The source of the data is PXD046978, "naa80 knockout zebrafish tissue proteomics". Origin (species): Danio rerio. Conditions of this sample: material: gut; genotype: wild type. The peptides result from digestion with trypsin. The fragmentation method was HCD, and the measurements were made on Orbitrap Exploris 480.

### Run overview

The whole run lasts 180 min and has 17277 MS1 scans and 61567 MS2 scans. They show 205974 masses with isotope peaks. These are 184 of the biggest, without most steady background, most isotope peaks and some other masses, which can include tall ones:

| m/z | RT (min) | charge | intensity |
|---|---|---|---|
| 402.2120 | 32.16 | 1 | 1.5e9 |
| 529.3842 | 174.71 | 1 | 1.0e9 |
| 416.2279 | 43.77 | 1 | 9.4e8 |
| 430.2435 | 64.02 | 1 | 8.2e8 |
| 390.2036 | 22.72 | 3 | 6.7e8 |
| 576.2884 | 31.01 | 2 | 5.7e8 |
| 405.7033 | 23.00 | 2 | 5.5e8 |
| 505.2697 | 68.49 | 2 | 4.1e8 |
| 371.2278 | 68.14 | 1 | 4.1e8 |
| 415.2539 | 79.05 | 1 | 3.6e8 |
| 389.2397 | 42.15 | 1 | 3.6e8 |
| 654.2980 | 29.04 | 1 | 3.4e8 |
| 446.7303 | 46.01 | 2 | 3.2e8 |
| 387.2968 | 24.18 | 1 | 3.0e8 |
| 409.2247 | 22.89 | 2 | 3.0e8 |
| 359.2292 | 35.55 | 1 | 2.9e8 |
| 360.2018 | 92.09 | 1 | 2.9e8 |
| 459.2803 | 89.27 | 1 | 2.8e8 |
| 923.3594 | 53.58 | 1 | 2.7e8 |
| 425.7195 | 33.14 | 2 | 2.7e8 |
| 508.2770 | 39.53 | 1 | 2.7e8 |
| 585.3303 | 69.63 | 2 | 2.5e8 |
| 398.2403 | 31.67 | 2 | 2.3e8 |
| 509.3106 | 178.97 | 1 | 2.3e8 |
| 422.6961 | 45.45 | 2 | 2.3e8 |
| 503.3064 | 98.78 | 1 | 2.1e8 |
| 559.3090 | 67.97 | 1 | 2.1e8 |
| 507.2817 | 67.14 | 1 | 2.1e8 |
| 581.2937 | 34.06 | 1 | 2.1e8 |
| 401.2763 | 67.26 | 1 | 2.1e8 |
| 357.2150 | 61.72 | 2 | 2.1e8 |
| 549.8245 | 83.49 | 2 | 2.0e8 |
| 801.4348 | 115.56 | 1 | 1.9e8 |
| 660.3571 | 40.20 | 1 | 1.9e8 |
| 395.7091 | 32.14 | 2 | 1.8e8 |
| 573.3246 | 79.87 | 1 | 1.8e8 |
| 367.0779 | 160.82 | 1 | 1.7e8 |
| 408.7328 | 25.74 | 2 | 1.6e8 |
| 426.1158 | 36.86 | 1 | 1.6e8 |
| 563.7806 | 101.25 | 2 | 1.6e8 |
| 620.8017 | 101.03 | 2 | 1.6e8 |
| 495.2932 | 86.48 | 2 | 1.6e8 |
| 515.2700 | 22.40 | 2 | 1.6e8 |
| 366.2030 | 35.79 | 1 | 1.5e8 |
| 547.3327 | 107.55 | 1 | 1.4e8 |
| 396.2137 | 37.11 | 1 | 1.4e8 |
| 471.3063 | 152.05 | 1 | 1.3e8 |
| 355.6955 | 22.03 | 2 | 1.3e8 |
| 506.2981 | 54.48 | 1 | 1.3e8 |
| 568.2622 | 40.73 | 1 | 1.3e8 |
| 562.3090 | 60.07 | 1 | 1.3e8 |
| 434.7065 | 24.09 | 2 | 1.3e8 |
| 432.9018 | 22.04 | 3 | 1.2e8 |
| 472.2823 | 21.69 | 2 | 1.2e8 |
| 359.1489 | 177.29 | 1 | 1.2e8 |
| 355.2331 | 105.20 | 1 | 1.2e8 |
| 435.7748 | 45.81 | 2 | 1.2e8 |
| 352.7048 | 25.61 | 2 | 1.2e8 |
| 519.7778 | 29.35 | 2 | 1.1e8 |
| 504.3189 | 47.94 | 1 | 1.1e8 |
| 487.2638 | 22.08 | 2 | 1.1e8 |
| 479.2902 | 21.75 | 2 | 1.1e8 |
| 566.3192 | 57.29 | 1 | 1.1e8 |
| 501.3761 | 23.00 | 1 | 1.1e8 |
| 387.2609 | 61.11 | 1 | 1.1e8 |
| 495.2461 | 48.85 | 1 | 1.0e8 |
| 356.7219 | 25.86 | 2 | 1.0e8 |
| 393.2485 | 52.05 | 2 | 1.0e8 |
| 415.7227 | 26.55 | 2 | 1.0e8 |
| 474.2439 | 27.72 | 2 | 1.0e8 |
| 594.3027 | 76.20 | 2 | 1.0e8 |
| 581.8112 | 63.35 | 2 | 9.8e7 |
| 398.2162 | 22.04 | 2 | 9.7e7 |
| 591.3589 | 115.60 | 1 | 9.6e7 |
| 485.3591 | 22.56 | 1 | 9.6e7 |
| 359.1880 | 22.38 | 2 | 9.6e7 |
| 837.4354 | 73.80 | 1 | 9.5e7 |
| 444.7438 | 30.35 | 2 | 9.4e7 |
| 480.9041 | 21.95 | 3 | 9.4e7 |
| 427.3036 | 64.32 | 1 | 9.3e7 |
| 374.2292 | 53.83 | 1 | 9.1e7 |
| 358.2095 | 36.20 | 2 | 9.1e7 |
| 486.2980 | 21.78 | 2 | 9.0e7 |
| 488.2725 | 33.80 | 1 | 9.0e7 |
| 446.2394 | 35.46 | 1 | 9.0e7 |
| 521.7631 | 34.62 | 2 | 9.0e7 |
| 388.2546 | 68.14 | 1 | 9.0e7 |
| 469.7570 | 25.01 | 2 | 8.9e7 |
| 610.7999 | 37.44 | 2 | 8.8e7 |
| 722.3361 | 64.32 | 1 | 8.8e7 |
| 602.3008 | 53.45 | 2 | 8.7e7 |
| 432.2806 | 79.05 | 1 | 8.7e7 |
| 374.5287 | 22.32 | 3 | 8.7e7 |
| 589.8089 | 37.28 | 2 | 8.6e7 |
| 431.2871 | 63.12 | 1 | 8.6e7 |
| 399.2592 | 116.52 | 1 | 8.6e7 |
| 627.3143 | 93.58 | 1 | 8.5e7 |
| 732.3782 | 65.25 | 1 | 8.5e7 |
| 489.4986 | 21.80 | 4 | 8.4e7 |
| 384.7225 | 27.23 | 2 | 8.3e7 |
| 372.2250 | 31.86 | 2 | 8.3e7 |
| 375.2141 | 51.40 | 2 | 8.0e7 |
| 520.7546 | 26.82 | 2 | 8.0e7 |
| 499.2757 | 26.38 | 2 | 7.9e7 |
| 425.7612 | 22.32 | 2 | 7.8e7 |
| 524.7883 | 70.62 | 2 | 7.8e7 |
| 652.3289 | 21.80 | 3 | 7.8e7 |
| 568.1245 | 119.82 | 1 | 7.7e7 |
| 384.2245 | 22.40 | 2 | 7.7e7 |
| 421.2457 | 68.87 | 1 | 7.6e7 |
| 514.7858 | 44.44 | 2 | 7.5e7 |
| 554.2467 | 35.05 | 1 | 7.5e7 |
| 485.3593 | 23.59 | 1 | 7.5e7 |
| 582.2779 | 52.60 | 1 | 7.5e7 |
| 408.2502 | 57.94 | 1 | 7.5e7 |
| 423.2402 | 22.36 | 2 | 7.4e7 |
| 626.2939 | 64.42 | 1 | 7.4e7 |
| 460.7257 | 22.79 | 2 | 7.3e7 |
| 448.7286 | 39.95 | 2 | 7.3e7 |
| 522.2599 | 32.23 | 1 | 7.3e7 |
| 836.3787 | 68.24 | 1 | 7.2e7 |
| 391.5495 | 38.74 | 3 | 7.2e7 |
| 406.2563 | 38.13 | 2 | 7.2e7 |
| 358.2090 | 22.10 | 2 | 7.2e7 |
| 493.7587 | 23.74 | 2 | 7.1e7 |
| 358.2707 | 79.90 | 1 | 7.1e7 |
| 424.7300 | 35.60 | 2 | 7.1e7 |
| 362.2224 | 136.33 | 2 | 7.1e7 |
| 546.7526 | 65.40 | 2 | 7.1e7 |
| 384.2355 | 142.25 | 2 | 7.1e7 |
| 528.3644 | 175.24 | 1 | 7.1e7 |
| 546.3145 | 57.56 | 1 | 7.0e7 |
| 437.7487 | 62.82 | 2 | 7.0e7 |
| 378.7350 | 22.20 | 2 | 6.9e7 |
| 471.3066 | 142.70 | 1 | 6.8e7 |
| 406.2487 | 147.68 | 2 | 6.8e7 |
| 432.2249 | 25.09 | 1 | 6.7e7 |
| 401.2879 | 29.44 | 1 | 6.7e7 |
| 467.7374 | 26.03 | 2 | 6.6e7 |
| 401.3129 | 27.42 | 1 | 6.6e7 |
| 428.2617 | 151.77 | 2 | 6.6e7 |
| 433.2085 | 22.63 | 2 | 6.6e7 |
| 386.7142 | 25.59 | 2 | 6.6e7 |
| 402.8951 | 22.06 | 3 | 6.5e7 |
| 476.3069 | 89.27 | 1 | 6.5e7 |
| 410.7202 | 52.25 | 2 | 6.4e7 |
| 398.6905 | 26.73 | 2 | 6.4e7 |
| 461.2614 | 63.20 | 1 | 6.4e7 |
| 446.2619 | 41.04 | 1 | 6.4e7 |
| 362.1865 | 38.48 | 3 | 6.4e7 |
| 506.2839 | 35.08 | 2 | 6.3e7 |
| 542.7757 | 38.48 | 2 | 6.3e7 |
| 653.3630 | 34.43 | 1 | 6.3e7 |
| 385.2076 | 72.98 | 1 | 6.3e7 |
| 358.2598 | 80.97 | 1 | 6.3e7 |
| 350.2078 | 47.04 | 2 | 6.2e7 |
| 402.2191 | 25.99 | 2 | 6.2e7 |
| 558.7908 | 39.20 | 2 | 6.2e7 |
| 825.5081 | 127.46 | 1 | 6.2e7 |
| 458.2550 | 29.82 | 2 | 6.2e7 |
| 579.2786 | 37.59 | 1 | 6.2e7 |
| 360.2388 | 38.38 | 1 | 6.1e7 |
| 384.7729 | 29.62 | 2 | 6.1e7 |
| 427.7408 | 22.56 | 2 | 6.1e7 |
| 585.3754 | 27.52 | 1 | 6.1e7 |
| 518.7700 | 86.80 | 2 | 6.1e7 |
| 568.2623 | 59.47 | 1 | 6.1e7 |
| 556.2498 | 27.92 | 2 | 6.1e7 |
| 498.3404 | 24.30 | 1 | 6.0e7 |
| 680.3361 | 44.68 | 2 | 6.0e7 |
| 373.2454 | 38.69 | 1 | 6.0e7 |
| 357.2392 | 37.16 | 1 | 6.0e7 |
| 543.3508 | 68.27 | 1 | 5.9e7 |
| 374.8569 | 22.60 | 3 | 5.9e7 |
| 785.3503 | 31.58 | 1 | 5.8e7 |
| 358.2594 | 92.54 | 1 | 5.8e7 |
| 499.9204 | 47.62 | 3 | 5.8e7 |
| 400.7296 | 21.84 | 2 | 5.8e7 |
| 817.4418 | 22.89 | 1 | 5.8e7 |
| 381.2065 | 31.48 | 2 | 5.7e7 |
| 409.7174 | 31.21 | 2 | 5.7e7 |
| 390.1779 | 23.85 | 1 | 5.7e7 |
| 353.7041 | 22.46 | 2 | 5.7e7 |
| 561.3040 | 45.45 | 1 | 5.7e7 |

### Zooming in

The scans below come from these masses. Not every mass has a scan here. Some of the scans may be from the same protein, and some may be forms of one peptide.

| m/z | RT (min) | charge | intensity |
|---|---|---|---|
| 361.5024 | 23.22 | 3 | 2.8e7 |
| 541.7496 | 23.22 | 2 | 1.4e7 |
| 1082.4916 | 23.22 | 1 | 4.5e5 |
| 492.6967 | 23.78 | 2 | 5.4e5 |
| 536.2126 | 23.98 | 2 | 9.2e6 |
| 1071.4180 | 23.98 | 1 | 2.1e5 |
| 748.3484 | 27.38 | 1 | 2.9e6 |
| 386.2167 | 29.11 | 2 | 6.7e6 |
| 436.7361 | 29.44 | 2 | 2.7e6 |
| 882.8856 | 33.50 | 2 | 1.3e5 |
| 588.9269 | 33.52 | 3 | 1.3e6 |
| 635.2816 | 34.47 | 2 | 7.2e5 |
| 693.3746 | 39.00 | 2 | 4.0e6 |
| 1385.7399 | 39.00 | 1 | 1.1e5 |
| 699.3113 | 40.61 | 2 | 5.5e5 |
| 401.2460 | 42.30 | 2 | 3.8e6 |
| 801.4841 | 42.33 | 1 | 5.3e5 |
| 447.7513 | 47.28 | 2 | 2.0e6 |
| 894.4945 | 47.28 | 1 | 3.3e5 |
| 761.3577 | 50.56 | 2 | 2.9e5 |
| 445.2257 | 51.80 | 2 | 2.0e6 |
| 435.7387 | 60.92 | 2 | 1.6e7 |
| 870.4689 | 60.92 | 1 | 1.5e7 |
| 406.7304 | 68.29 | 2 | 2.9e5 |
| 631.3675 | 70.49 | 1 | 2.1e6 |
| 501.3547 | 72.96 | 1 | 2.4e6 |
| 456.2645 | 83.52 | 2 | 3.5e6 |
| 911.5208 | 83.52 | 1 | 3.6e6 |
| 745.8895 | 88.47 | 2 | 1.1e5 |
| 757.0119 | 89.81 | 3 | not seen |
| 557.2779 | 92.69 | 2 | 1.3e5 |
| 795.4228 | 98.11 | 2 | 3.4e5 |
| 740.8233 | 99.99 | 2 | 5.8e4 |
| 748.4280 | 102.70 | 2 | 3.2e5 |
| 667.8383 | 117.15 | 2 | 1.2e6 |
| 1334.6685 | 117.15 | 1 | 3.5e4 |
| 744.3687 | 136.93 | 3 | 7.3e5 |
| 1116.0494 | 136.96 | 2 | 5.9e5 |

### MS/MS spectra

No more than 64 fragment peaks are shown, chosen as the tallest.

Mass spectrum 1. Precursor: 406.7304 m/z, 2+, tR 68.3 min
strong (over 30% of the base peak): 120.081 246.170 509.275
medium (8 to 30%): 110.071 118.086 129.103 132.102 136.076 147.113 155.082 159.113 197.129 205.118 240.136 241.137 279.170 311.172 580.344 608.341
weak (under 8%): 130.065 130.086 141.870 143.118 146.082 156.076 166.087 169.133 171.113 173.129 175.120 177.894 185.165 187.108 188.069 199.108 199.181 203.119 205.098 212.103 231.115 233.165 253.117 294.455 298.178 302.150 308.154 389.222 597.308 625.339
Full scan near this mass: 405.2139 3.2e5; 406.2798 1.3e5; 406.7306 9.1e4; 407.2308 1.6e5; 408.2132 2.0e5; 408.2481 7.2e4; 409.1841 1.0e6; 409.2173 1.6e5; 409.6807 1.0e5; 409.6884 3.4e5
Best hit: VPTPNVSV
Match confidence: highly likely
Other contenders: none in contention
From: Glyceraldehyde-3-phosphate dehydrogenase (gapdh, Q5XJ10)
Fragment ions: 118.086 y1, 205.118 y2, 197.129 b2, 298.178 b3, 509.275 b5, 608.341 b6, 187.108 y2-H2O, 169.133 a2, 580.344 a6

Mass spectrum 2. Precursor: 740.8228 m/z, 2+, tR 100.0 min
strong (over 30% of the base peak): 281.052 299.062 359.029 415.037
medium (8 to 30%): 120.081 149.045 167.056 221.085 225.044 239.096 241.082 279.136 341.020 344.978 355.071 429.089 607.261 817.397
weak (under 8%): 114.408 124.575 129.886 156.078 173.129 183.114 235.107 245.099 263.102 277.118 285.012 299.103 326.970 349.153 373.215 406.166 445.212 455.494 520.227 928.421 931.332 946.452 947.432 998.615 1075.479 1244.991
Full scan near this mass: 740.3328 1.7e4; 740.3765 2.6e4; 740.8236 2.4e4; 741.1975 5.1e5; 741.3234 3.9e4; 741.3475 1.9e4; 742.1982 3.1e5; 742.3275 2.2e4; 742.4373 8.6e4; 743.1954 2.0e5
Best hit: [+42.0106]-TDFEEPLSDEEK
Match confidence: highly likely
Other contenders: none in contention
From: F-actin-capping protein subunit alpha (capza1b, Q6ZM50)
Fragment ions: 520.227 y4, 607.261 y5, 817.397 y7, 946.452 y8, 1075.479 y9, 406.166 b3, 928.421 y8-H2O, 241.082 b2-H2O, 120.081 immonium F

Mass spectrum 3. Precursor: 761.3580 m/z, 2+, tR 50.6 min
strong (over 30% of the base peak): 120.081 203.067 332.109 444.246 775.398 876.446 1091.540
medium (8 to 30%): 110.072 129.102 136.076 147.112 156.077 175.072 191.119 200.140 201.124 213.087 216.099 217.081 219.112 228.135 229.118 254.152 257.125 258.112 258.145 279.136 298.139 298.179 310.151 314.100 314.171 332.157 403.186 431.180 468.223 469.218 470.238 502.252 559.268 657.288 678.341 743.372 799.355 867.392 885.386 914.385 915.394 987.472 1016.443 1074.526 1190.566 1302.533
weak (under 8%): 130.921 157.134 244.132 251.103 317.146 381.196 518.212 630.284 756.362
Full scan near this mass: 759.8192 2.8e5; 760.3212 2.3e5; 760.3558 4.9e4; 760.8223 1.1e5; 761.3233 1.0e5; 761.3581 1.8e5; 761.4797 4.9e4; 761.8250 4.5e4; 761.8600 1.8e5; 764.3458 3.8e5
Best hit: SDEVSQTPSFPAEK
Match confidence: almost certain
Other contenders: none in contention
From: Protein scribble homolog (scrib, Q4H4B6)
Fragment ions: 147.112 y1, 444.246 y4, 678.341 y6, 775.398 y7, 876.446 y8, 1091.540 y10, 203.067 b2, 332.109 b3, 431.180 b4, 518.212 b5, 129.102 y1-H2O, 258.145 y2-H2O, 987.472 y9-NH3, 1074.526 y10-NH3, 314.100 b3-H2O, 914.385 b9-NH3, 175.072 a2, 403.186 a4, 201.124 internal-EV-CO, 216.099 internal-SQ, 229.118 internal-EV, 298.139 internal-PAE, 317.146 internal-SQT, 120.081 immonium F

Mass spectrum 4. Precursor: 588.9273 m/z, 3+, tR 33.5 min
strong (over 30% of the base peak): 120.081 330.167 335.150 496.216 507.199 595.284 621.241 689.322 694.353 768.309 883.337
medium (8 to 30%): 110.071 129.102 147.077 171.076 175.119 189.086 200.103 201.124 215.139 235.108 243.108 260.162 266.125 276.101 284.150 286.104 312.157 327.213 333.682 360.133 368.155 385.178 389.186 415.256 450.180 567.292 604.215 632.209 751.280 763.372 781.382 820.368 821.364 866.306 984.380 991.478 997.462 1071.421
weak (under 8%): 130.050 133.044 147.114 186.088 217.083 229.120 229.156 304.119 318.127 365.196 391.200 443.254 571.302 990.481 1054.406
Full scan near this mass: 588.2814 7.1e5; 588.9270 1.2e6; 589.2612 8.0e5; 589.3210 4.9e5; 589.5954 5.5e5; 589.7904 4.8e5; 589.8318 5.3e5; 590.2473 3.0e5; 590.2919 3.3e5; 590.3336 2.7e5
Best hit: TEHQVVSTDFNGDC[+57.0215]R
Match confidence: almost certain
Other contenders: none in contention
From: Glyceraldehyde-3-phosphate dehydrogenase (gapdh, Q5XJ10)
Fragment ions: 175.119 y1, 335.150 y2, 450.180 y3, 507.199 y4, 621.241 y5, 768.309 y6, 883.337 y7, 984.380 y8, 1071.421 y9, 368.155 b3, 496.216 b4, 595.284 b5, 694.353 b6, 781.382 b7, 391.200 b7^2+, 997.462 b9, 318.127 y2-NH3, 604.215 y5-NH3, 751.280 y6-NH3, 866.306 y7-NH3, 763.372 b7-H2O, 567.292 a5, 171.076 internal-ST-H2O, 189.086 internal-ST, 217.083 internal-TD, 266.125 internal-HQ, 365.196 internal-HQV, 110.071 immonium H, 120.081 immonium F, 133.044 immonium C(cam)

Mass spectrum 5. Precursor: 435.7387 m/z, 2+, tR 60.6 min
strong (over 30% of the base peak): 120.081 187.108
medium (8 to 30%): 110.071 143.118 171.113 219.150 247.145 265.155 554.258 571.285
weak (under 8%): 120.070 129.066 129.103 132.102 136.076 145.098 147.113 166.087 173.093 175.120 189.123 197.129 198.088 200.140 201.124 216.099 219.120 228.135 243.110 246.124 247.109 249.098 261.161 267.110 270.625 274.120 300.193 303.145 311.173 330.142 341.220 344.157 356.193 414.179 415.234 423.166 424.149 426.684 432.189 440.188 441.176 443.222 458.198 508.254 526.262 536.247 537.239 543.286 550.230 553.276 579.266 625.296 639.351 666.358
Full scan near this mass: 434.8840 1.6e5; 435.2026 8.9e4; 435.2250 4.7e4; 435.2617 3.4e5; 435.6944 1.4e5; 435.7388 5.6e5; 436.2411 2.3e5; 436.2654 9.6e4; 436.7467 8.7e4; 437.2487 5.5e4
Best hit: GASQNIIPA
Match confidence: almost certain
Other contenders: none in contention
From: Glyceraldehyde-3-phosphate dehydrogenase (gapdh, Q5XJ10)
Fragment ions: 187.108 y2, 300.193 y3, 129.066 b2, 216.099 b3, 344.157 b4, 458.198 b5, 571.285 b6, 198.088 b3-H2O, 440.188 b5-H2O, 441.176 b5-NH3, 553.276 b6-H2O, 554.258 b6-NH3, 666.358 b7-H2O, 543.286 a6, 330.142 internal-SQN, 341.220 internal-NII, 356.193 internal-QNI

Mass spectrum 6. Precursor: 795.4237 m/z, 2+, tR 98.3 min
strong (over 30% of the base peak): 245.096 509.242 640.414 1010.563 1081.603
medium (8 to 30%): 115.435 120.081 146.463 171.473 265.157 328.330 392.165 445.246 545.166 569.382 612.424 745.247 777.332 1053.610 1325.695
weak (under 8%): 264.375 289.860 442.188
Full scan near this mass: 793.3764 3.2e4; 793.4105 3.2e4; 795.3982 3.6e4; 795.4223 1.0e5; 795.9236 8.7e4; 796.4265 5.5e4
Best hit: RVIISAPSADAPM[+15.9949]FV
Match confidence: highly likely
Other contenders: none in contention
From: Glyceraldehyde-3-phosphate dehydrogenase (gapdh, Q5XJ10)
Fragment ions: 265.157 y2, 509.242 y4, 569.382 b5, 640.414 b6, 1010.563 b10, 1081.603 b11, 1325.695 b13, 445.246 y4-CH4SO, 612.424 a6, 1053.610 a11, 245.096 internal-PM[+15.9949], 392.165 internal-PM[+15.9949]F, 120.081 immonium F

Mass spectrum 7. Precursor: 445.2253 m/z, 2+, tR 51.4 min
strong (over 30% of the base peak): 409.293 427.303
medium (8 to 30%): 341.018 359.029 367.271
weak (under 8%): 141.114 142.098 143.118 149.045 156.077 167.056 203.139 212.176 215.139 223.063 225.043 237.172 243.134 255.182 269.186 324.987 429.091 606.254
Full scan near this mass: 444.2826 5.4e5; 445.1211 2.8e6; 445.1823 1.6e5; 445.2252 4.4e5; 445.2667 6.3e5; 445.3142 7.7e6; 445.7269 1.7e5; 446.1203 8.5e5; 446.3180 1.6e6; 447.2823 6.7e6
Best hit: GILGYTEH
Match confidence: about even
Other contenders: none in contention
From: Glyceraldehyde-3-phosphate dehydrogenase (gapdh, Q5XJ10), if the peptide is right
Fragment ions: 156.077 y1, 606.254 y5, 143.118 a2

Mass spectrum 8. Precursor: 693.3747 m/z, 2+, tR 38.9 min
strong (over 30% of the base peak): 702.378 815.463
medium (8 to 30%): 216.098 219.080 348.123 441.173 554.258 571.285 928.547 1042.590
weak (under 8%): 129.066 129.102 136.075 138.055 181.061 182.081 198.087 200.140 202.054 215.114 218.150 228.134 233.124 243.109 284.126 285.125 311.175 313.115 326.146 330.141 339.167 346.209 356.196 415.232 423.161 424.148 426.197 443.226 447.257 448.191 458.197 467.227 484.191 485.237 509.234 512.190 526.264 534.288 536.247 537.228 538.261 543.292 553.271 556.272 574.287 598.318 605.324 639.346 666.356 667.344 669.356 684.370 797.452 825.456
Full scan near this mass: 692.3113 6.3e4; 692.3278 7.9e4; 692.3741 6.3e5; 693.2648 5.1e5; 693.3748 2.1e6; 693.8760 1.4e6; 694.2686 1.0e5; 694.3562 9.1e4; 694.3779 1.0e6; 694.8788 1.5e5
Relative to scan 5, the neutral mass is about 515.27 Da heavier. Recurring here: that scan's b2, b3, b5 and b6. Moved by the same mass: scan 5's y2 to 702.378 (y8 here), y3 to 815.463 (y9 here).
Best hit: GASQNIIPASTGAAK
Match confidence: almost certain
Other contenders: none in contention
From: Glyceraldehyde-3-phosphate dehydrogenase (gapdh, Q5XJ10)
Fragment ions: 218.150 y2, 346.209 y4, 447.257 y5, 534.288 y6, 605.324 y7, 702.378 y8, 815.463 y9, 928.547 y10, 1042.590 y11, 129.066 b2, 216.098 b3, 458.197 b5, 571.285 b6, 684.370 b7, 129.102 y1-H2O, 200.140 y2-H2O, 797.452 y9-H2O, 198.087 b3-H2O, 326.146 b4-H2O, 441.173 b5-NH3, 553.271 b6-H2O, 554.258 b6-NH3, 666.356 b7-H2O, 667.344 b7-NH3, 543.292 a6, 215.114 internal-QN-CO, 228.134 internal-NI, 243.109 internal-QN, 330.141 internal-SQN, 443.226 internal-SQNI, 485.237 internal-PASTGA

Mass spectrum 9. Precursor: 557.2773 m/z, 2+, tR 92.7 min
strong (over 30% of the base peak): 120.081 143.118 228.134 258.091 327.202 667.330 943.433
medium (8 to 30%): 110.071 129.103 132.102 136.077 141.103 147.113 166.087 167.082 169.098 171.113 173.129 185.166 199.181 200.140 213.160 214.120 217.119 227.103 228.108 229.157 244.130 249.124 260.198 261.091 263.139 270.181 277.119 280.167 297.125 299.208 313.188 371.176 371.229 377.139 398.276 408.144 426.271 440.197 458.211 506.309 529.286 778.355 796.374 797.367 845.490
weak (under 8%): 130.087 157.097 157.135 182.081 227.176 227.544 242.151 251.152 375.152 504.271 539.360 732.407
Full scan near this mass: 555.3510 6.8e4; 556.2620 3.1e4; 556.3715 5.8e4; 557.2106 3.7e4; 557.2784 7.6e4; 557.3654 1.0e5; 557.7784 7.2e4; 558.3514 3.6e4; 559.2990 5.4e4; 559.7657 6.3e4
Best hit: GLFEYDELK
Match confidence: almost certain
Other contenders: none in contention
From: Cytosol aminopeptidase (lap3, A2BIC6)
Fragment ions: 147.113 y1, 260.198 y2, 504.271 y4, 667.330 y5, 796.374 y6, 943.433 y7, 171.113 b2, 129.103 y1-H2O, 130.087 y1-NH3, 371.229 y3-H2O, 778.355 y6-H2O, 143.118 a2, 408.144 internal-EYD, 120.081 immonium F, 136.077 immonium Y

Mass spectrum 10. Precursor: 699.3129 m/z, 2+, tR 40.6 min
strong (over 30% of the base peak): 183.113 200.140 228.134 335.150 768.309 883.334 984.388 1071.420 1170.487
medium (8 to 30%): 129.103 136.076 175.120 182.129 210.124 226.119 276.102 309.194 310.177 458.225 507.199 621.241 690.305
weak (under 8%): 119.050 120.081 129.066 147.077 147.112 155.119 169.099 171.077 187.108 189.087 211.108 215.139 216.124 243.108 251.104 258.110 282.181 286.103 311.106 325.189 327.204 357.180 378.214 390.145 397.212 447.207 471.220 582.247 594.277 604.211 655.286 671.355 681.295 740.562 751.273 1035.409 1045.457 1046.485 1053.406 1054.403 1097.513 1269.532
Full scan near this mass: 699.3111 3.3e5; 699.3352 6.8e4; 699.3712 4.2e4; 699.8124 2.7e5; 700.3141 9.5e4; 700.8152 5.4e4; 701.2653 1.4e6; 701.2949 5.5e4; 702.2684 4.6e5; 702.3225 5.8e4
Relative to scan 4, the neutral mass is about 367.15 Da lighter. Shared peaks include scan 4's y1, y2, y4, y5, y6, y7, y8 and y9. Moved by the same mass: that scan's b5 to 228.134 (b2 here), b6 to 327.204 (b3 here).
Best hit: QVVSTDFNGDC[+57.0215]R
Match confidence: almost certain
Other contenders: none in contention
From: Glyceraldehyde-3-phosphate dehydrogenase (gapdh, Q5XJ10)
Fragment ions: 175.120 y1, 335.150 y2, 507.199 y4, 621.241 y5, 768.309 y6, 883.334 y7, 984.388 y8, 1071.420 y9, 1170.487 y10, 228.134 b2, 327.204 b3, 604.211 y5-NH3, 1053.406 y9-H2O, 1054.403 y9-NH3, 210.124 b2-H2O, 211.108 b2-NH3, 309.194 b3-H2O, 310.177 b3-NH3, 397.212 b4-NH3, 1045.457 b10-H2O, 200.140 a2, 690.305 prec-H2O^2+, 169.099 internal-VS-H2O, 171.077 internal-ST-H2O, 187.108 internal-VS, 189.087 internal-ST, 120.081 immonium F

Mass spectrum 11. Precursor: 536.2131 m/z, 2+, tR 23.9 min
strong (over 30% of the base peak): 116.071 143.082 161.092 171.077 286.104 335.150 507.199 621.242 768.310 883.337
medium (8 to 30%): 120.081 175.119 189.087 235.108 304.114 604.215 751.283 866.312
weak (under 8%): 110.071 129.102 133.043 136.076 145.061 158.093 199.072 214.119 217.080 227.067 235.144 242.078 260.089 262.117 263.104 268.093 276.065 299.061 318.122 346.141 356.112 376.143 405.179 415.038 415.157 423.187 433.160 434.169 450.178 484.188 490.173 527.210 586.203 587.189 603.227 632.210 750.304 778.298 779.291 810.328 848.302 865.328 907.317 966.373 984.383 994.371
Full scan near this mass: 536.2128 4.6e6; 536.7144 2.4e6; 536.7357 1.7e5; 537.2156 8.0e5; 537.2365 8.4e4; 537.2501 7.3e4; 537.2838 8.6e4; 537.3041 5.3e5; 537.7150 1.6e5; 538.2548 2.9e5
Against scan 10, this peptide measures about 326.20 Da lighter. The peaks in common include that scan's y1, y2, y4, y5, y6, y7 and y8.
Best hit: STDFNGDC[+57.0215]R
Match confidence: almost certain
Other contenders: none in contention
From: Glyceraldehyde-3-phosphate dehydrogenase (gapdh, Q5XJ10)
Fragment ions: 175.119 y1, 335.150 y2, 450.178 y3, 507.199 y4, 621.242 y5, 768.310 y6, 883.337 y7, 984.383 y8, 189.087 b2, 304.114 b3, 158.093 y1-NH3, 318.122 y2-NH3, 490.173 y4-NH3, 603.227 y5-H2O, 604.215 y5-NH3, 750.304 y6-H2O, 751.283 y6-NH3, 376.143 y6-NH3^2+, 865.328 y7-H2O, 866.312 y7-NH3, 966.373 y8-H2O, 484.188 y8-NH3^2+, 171.077 b2-H2O, 286.104 b3-H2O, 161.092 a2, 527.210 prec-H2O^2+, 199.072 internal-TD-H2O, 217.080 internal-TD, 235.108 internal-DF-CO, 262.117 internal-FN, 263.104 internal-DF, 276.065 internal-DC[+57.0215], 434.169 internal-DFNG, 120.081 immonium F, 133.043 immonium C(cam)

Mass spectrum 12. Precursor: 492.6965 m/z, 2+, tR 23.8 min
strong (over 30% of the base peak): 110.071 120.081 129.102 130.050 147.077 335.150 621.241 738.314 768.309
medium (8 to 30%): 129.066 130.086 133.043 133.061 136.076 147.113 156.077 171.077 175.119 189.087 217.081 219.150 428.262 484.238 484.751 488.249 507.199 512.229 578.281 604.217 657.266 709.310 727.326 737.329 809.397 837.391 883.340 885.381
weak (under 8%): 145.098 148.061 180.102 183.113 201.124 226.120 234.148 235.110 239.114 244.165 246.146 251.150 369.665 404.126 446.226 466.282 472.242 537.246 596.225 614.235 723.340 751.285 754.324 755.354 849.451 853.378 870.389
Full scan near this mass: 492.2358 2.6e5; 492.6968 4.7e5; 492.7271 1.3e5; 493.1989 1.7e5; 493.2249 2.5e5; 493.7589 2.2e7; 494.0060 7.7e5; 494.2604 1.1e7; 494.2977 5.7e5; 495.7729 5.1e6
Against scan 11, the neutral mass is about 87.03 Da lighter. Shared peaks include that scan's y1, y2, y4, y5, y6 and y7. Moved by the same mass: that scan's b3 to 217.081 (b2 here).
Best hit: TDFNGDC[+57.0215]R
Match confidence: almost certain
Other contenders: none in contention
From: Glyceraldehyde-3-phosphate dehydrogenase (gapdh, Q5XJ10)
Fragment ions: 175.119 y1, 335.150 y2, 507.199 y4, 621.241 y5, 768.309 y6, 883.340 y7, 217.081 b2, 604.217 y5-NH3, 751.285 y6-NH3, 189.087 a2, 120.081 immonium F, 133.043 immonium C(cam)

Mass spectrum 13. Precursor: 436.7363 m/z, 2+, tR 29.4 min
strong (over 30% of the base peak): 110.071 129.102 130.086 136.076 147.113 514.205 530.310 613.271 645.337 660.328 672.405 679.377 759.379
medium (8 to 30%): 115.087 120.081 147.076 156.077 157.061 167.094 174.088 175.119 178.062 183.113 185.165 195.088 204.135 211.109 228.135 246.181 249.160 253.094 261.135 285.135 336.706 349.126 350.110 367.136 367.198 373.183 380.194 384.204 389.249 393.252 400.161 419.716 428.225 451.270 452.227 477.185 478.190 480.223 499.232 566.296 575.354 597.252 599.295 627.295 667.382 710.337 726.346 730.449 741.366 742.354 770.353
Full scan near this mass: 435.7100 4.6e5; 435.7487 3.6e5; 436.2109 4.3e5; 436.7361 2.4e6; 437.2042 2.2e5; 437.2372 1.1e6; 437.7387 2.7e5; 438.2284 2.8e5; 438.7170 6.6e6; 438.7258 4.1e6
Best hit: LNDHFVK
Match confidence: almost certain
Other contenders: none in contention
From: Glyceraldehyde-3-phosphate dehydrogenase (gapdh, Q5XJ10)
Fragment ions: 147.113 y1, 246.181 y2, 393.252 y3, 530.310 y4, 645.337 y5, 759.379 y6, 380.194 y6^2+, 228.135 b2, 480.223 b4, 627.295 b5, 129.102 y1-H2O, 130.086 y1-NH3, 741.366 y6-H2O, 742.354 y6-NH3, 211.109 b2-NH3, 452.227 a4, 599.295 a5, 428.225 prec-NH3^2+, 367.136 internal-NDH, 384.204 internal-HFV, 400.161 internal-DHF, 499.232 internal-DHFV, 514.205 internal-NDHF, 110.071 immonium H, 120.081 immonium F

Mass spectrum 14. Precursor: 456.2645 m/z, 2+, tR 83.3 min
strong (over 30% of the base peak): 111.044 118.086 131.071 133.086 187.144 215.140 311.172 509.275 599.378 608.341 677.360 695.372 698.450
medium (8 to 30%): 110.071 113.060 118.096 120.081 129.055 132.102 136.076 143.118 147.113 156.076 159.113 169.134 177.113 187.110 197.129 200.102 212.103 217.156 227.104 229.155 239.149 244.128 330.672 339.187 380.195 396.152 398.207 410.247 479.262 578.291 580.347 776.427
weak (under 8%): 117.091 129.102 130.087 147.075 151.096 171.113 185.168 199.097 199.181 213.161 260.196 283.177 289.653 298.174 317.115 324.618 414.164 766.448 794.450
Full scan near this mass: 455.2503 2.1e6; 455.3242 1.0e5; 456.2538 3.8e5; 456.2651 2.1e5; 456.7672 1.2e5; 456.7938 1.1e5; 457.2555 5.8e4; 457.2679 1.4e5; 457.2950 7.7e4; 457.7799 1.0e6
Compared with scan 1, the neutral mass is about 99.07 Da heavier. The peaks in common include that scan's b2, b3, b5, b6 and y1.
Best hit: VPTPNVSVV
Match confidence: almost certain
Other contenders: none in contention
From: Glyceraldehyde-3-phosphate dehydrogenase (gapdh, Q5XJ10)
Fragment ions: 118.086 y1, 217.156 y2, 197.129 b2, 298.174 b3, 509.275 b5, 608.341 b6, 695.372 b7, 794.450 b8, 677.360 b7-H2O, 776.427 b8-H2O, 169.134 a2, 580.347 a6, 766.448 a8, 311.172 internal-PNV, 398.207 internal-PNVS

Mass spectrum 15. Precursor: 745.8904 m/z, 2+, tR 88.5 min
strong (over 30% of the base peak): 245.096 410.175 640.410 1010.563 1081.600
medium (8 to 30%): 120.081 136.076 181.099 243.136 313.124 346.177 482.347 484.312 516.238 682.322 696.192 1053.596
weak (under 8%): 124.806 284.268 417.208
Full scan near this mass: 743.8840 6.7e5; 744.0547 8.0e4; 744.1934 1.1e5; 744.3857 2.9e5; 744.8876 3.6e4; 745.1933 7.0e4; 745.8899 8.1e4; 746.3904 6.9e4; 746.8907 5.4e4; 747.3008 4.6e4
Against scan 6, this peptide measures about 99.07 Da lighter. Shared peaks include scan 6's b6, b10 and b11. Shifted by that mass: scan 6's y4 to 410.175 (y3 here).
Best hit: RVIISAPSADAPM[+15.9949]F
Match confidence: highly likely
Other contenders: none in contention
From: Glyceraldehyde-3-phosphate dehydrogenase (gapdh, Q5XJ10)
Fragment ions: 313.124 y2, 410.175 y3, 482.347 b4, 640.410 b6, 1010.563 b10, 1081.600 b11, 346.177 y3-CH4SO, 245.096 internal-PM[+15.9949], 120.081 immonium F

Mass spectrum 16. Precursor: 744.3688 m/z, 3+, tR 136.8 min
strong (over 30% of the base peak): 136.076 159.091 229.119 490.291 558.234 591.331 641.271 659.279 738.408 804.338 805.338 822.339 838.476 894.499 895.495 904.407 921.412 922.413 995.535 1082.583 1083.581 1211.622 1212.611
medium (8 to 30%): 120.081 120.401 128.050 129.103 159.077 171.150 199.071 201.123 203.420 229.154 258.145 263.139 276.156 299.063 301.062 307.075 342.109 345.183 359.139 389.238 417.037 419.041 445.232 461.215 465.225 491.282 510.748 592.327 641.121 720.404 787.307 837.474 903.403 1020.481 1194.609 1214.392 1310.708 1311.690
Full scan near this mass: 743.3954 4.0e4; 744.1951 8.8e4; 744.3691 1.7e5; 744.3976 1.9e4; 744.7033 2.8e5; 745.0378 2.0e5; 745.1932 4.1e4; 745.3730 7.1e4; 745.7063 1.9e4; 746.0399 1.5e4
Best hit: WGDAGATYVVESTGVFTTIEK
Match confidence: almost certain
Other contenders: none in contention
From: Glyceraldehyde-3-phosphate dehydrogenase (gapdh, Q5XJ10)
Fragment ions: 276.156 y2, 389.238 y3, 490.291 y4, 591.331 y5, 738.408 y6, 837.474 y7, 894.499 y8, 995.535 y9, 1082.583 y10, 1211.622 y11, 1310.708 y12, 359.139 b3, 558.234 b6, 659.279 b7, 822.339 b8, 921.412 b9, 1020.481 b10, 129.103 y1-H2O, 258.145 y2-H2O, 720.404 y6-H2O, 1194.609 y11-NH3, 641.271 b7-H2O, 804.338 b8-H2O, 903.403 b9-H2O, 159.077 internal-TG, 201.123 internal-VE-CO, 229.119 internal-VE, 263.139 internal-YV, 445.232 internal-TTIE, 120.081 immonium F, 136.076 immonium Y, 159.091 immonium W, 895.495 y8 isotope, 1083.581 y10 isotope

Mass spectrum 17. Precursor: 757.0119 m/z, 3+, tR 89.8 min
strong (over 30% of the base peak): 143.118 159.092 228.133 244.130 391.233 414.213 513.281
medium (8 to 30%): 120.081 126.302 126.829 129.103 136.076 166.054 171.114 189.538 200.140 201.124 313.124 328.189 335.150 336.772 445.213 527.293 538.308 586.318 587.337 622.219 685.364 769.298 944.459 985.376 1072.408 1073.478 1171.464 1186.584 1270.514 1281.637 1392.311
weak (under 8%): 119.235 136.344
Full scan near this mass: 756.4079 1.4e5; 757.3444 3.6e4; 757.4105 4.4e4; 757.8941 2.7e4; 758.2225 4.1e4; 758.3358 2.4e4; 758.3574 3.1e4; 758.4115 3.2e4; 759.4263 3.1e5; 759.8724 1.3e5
Best hit: GILGYTEHQVVSTDFN[+0.9840]GDC[+57.0215]R
Match confidence: more likely than not
Other contenders: none in contention
From: Glyceraldehyde-3-phosphate dehydrogenase (gapdh, Q5XJ10), if the peptide is right
Fragment ions: 335.150 y2, 622.219 y5, 769.298 y6, 985.376 y8, 1072.408 y9, 1171.464 y10, 1270.514 y11, 171.114 b2, 143.118 a2, 120.081 immonium F, 136.076 immonium Y

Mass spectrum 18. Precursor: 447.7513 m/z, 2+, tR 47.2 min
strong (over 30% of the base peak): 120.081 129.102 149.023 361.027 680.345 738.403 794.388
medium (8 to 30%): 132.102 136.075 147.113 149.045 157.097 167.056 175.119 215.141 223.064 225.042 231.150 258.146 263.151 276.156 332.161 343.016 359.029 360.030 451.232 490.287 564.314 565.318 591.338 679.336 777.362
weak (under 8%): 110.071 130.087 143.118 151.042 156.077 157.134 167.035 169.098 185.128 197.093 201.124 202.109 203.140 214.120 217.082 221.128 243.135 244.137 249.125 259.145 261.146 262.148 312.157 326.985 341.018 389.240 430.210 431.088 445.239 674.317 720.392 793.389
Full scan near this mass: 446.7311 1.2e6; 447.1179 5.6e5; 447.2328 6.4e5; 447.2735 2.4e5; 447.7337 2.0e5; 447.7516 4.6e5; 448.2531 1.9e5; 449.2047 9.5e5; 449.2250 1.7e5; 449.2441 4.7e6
Compared with scan 16, the neutral mass is about 1336.60 Da lighter. Recurring here: scan 16's y2, y3, y4, y5 and y6.
Best hit: GVFTTIEK
Match confidence: almost certain
Other contenders: none in contention
From: Glyceraldehyde-3-phosphate dehydrogenase (gapdh, Q5XJ10)
Fragment ions: 147.113 y1, 276.156 y2, 389.240 y3, 490.287 y4, 591.338 y5, 738.403 y6, 157.097 b2, 130.087 y1-NH3, 258.146 y2-H2O, 720.392 y6-H2O, 129.102 a2, 120.081 immonium F

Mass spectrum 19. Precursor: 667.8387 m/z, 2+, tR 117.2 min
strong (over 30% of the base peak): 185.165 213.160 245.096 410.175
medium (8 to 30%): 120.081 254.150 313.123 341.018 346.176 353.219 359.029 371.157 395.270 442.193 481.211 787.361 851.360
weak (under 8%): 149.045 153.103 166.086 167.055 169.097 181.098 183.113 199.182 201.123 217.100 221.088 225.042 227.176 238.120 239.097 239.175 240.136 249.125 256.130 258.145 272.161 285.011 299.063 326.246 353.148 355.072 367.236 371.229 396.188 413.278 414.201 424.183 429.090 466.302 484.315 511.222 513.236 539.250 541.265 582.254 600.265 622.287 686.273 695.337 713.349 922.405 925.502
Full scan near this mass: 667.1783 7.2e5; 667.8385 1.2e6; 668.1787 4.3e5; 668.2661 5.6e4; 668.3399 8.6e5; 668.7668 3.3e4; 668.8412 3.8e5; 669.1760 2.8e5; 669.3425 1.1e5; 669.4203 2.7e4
Relative to scan 15, the neutral mass is about 156.10 Da lighter. Shared peaks include that scan's y2 and y3. Shifted by that mass: scan 15's b4 to 326.246 (b3 here), b6 to 484.315 (b5 here), b11 to 925.502 (b10 here).
Best hit: VIISAPSADAPM[+15.9949]F
Match confidence: almost certain
Other contenders: none in contention
From: Glyceraldehyde-3-phosphate dehydrogenase (gapdh, Q5XJ10)
Fragment ions: 166.086 y1, 313.123 y2, 410.175 y3, 481.211 y4, 851.360 y8, 922.405 y9, 213.160 b2, 326.246 b3, 413.278 b4, 484.315 b5, 925.502 b10, 249.125 y2-CH4SO, 346.176 y3-CH4SO, 787.361 y8-CH4SO, 395.270 b4-H2O, 466.302 b5-H2O, 185.165 a2, 169.097 internal-AP, 183.113 internal-IS-H2O, 199.182 internal-II-CO, 201.123 internal-IS, 217.100 internal-PM[+15.9949]-CO, 227.176 internal-II, 238.120 internal-SAP-H2O, 245.096 internal-PM[+15.9949], 254.150 internal-ISA-H2O, 256.130 internal-SAP, 272.161 internal-ISA, 371.157 internal-PSAD, 442.193 internal-PSADA, 539.250 internal-PSADAP, 120.081 immonium F

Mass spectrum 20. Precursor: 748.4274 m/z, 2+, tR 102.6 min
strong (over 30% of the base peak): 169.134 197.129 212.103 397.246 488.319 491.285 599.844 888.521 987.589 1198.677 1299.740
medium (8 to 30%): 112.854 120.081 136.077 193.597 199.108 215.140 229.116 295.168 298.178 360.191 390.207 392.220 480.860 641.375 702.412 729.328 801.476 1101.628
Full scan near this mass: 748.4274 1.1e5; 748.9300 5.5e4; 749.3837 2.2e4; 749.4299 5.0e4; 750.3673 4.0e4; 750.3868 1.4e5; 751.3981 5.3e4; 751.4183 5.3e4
Compared with scan 14, this peptide measures about 584.33 Da heavier. Recurring here: scan 14's b2 and b3. Moved by the same mass: scan 14's y1 to 702.412 (y6 here), y2 to 801.476 (y7 here).
Best hit: VPTPNVSVVDLTVR
Match confidence: almost certain
Other contenders: none in contention
From: Glyceraldehyde-3-phosphate dehydrogenase (gapdh, Q5XJ10)
Fragment ions: 488.319 y4, 702.412 y6, 801.476 y7, 888.521 y8, 987.589 y9, 1101.628 y10, 1198.677 y11, 599.844 y11^2+, 1299.740 y12, 197.129 b2, 298.178 b3, 169.134 a2, 199.108 internal-PT, 212.103 internal-PN, 215.140 internal-LT

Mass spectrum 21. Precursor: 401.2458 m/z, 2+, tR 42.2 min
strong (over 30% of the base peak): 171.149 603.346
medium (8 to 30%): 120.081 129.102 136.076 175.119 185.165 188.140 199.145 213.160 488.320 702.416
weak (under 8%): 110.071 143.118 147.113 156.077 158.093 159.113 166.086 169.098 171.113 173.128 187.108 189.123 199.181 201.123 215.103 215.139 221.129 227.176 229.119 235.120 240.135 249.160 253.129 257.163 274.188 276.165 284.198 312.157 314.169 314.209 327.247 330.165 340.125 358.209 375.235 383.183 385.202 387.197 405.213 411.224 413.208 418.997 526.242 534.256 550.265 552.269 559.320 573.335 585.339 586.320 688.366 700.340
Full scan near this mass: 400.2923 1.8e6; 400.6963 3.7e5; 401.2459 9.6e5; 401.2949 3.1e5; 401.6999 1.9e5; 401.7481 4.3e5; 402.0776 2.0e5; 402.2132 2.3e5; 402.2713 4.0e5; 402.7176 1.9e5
Best hit: VVDLTVR
Match confidence: almost certain
Other contenders: none in contention
From: Glyceraldehyde-3-phosphate dehydrogenase (gapdh, Q5XJ10)
Fragment ions: 175.119 y1, 274.188 y2, 375.235 y3, 488.320 y4, 603.346 y5, 702.416 y6, 199.145 b2, 314.169 b3, 158.093 y1-NH3, 257.163 y2-NH3, 358.209 y3-NH3, 585.339 y5-H2O, 586.320 y5-NH3, 171.149 a2, 173.128 internal-TV-CO, 187.108 internal-VD-CO, 201.123 internal-TV, 215.103 internal-VD, 215.139 internal-LT, 229.119 internal-DL, 312.157 internal-DLT-H2O, 314.209 internal-LTV, 330.165 internal-DLT

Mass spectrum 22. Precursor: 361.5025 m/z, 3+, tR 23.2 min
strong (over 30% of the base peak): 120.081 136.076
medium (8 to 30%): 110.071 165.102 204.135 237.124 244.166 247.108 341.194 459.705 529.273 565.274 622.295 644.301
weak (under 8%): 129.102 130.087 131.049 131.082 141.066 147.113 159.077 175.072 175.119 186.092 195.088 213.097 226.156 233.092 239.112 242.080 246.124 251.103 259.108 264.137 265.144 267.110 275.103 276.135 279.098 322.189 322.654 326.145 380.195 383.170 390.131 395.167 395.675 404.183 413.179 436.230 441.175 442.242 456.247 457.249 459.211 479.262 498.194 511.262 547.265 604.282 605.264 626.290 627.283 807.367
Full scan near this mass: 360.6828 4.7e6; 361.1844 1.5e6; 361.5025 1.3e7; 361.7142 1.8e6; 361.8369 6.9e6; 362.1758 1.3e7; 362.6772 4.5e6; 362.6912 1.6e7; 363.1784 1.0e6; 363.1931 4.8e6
Best hit: FQYDSTHGK
Match confidence: almost certain
Other contenders: none in contention
From: Glyceraldehyde-3-phosphate dehydrogenase (gapdh, Q5XJ10)
Fragment ions: 147.113 y1, 204.135 y2, 341.194 y3, 442.242 y4, 529.273 y5, 265.144 y5^2+, 644.301 y6, 322.654 y6^2+, 807.367 y7, 404.183 y7^2+, 276.135 b2, 129.102 y1-H2O, 130.087 y1-NH3, 511.262 y5-H2O, 626.290 y6-H2O, 395.675 y7-NH3^2+, 459.211 y8-H2O^2+, 459.705 y8-NH3^2+, 259.108 b2-NH3, 195.088 internal-HG, 239.112 internal-TH, 251.103 internal-YD-CO, 279.098 internal-YD, 326.145 internal-STH, 383.170 internal-STHG, 441.175 internal-DSTH, 110.071 immonium H, 120.081 immonium F, 136.076 immonium Y

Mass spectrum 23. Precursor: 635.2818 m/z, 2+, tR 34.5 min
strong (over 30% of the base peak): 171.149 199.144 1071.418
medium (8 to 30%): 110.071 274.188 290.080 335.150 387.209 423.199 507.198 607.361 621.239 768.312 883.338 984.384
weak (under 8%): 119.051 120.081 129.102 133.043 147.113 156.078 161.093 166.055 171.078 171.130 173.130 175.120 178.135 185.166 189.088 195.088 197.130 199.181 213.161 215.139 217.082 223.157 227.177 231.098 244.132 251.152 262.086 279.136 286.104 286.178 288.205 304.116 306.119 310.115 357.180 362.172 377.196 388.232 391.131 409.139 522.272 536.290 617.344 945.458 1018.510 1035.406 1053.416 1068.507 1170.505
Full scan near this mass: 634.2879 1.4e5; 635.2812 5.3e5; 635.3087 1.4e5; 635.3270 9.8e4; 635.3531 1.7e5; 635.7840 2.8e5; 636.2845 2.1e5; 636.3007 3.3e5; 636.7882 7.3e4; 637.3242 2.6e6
Against scan 10, the neutral mass is about 128.06 Da lighter. The peaks in common include scan 10's y1, y2, y4, y5, y6, y7, y8 and y9. Shifted by that mass: that scan's b3 to 199.144 (b2 here).
Best hit: VVSTDFNGDC[+57.0215]R
Match confidence: almost certain
Other contenders: none in contention
From: Glyceraldehyde-3-phosphate dehydrogenase (gapdh, Q5XJ10)
Fragment ions: 175.120 y1, 335.150 y2, 507.198 y4, 621.239 y5, 768.312 y6, 883.338 y7, 984.384 y8, 1071.418 y9, 199.144 b2, 286.178 b3, 1053.416 y9-H2O, 171.149 a2, 161.093 internal-ST-CO, 171.078 internal-ST-H2O, 189.088 internal-ST, 217.082 internal-TD, 286.104 internal-STD-H2O, 304.116 internal-STD, 120.081 immonium F, 133.043 immonium C(cam)

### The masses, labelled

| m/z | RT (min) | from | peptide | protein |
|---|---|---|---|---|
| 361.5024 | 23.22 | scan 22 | FQYDSTHGK | gapdh |
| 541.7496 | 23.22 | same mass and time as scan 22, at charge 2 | FQYDSTHGK | gapdh |
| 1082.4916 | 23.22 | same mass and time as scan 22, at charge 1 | FQYDSTHGK | gapdh |
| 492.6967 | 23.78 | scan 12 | TDFNGDC[+57.0215]R | gapdh |
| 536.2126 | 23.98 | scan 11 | STDFNGDC[+57.0215]R | gapdh |
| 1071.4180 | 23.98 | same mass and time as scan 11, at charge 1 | STDFNGDC[+57.0215]R | gapdh |
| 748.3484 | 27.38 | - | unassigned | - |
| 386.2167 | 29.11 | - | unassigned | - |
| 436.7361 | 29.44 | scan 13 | LNDHFVK | gapdh |
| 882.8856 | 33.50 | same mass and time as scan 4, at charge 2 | TEHQVVSTDFNGDC[+57.0215]R | gapdh |
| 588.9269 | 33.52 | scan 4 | TEHQVVSTDFNGDC[+57.0215]R | gapdh |
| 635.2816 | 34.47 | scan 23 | VVSTDFNGDC[+57.0215]R | gapdh |
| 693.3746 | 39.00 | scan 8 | GASQNIIPASTGAAK | gapdh |
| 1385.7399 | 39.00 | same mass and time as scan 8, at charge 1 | GASQNIIPASTGAAK | gapdh |
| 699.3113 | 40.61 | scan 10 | QVVSTDFNGDC[+57.0215]R | gapdh |
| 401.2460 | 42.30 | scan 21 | VVDLTVR | gapdh |
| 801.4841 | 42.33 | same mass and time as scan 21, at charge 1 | VVDLTVR | gapdh |
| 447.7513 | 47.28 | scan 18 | GVFTTIEK | gapdh |
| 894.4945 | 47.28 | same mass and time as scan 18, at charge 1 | GVFTTIEK | gapdh |
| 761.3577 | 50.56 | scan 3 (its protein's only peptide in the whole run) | SDEVSQTPSFPAEK | scrib (rests on one peptide) |
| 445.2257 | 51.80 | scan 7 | GILGYTEH (only a guess) | gapdh, if the peptide is right |
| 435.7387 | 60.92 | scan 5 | GASQNIIPA | gapdh |
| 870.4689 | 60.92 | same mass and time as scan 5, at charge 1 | GASQNIIPA | gapdh |
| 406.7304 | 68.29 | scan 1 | VPTPNVSV | gapdh |
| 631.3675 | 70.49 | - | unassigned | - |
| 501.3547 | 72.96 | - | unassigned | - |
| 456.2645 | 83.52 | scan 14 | VPTPNVSVV | gapdh |
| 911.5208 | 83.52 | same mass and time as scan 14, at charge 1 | VPTPNVSVV | gapdh |
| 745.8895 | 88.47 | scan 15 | RVIISAPSADAPM[+15.9949]F | gapdh |
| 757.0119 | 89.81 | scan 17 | GILGYTEHQVVSTDFN[+0.9840]GDC[+57.0215]R (uncertain) | gapdh, if the peptide is right |
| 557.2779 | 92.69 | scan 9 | GLFEYDELK | lap3 |
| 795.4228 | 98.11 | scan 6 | RVIISAPSADAPM[+15.9949]FV | gapdh |
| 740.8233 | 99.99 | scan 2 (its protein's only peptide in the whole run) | [+42.0106]-TDFEEPLSDEEK | capza1b (rests on one peptide) |
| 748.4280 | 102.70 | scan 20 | VPTPNVSVVDLTVR | gapdh |
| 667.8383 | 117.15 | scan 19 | VIISAPSADAPM[+15.9949]F | gapdh |
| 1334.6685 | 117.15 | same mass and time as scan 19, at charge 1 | VIISAPSADAPM[+15.9949]F | gapdh |
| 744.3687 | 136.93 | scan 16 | WGDAGATYVVESTGVFTTIEK | gapdh |
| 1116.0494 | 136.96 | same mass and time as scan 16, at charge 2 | WGDAGATYVVESTGVFTTIEK | gapdh |

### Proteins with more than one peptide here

- Scans 1, 4, 5, 6, 8, 10, 11, 12, 13, 14, 15, 16, 18, 19, 20, 21, 22 and 23: 18 peptides of Glyceraldehyde-3-phosphate dehydrogenase (gapdh, Q5XJ10). These scans cover residues 45-53, 85-105, 116-130, 199-213, 233-246, 275-289 and 301-307 of its 333 residues. Scans 7 and 17 may belong here too.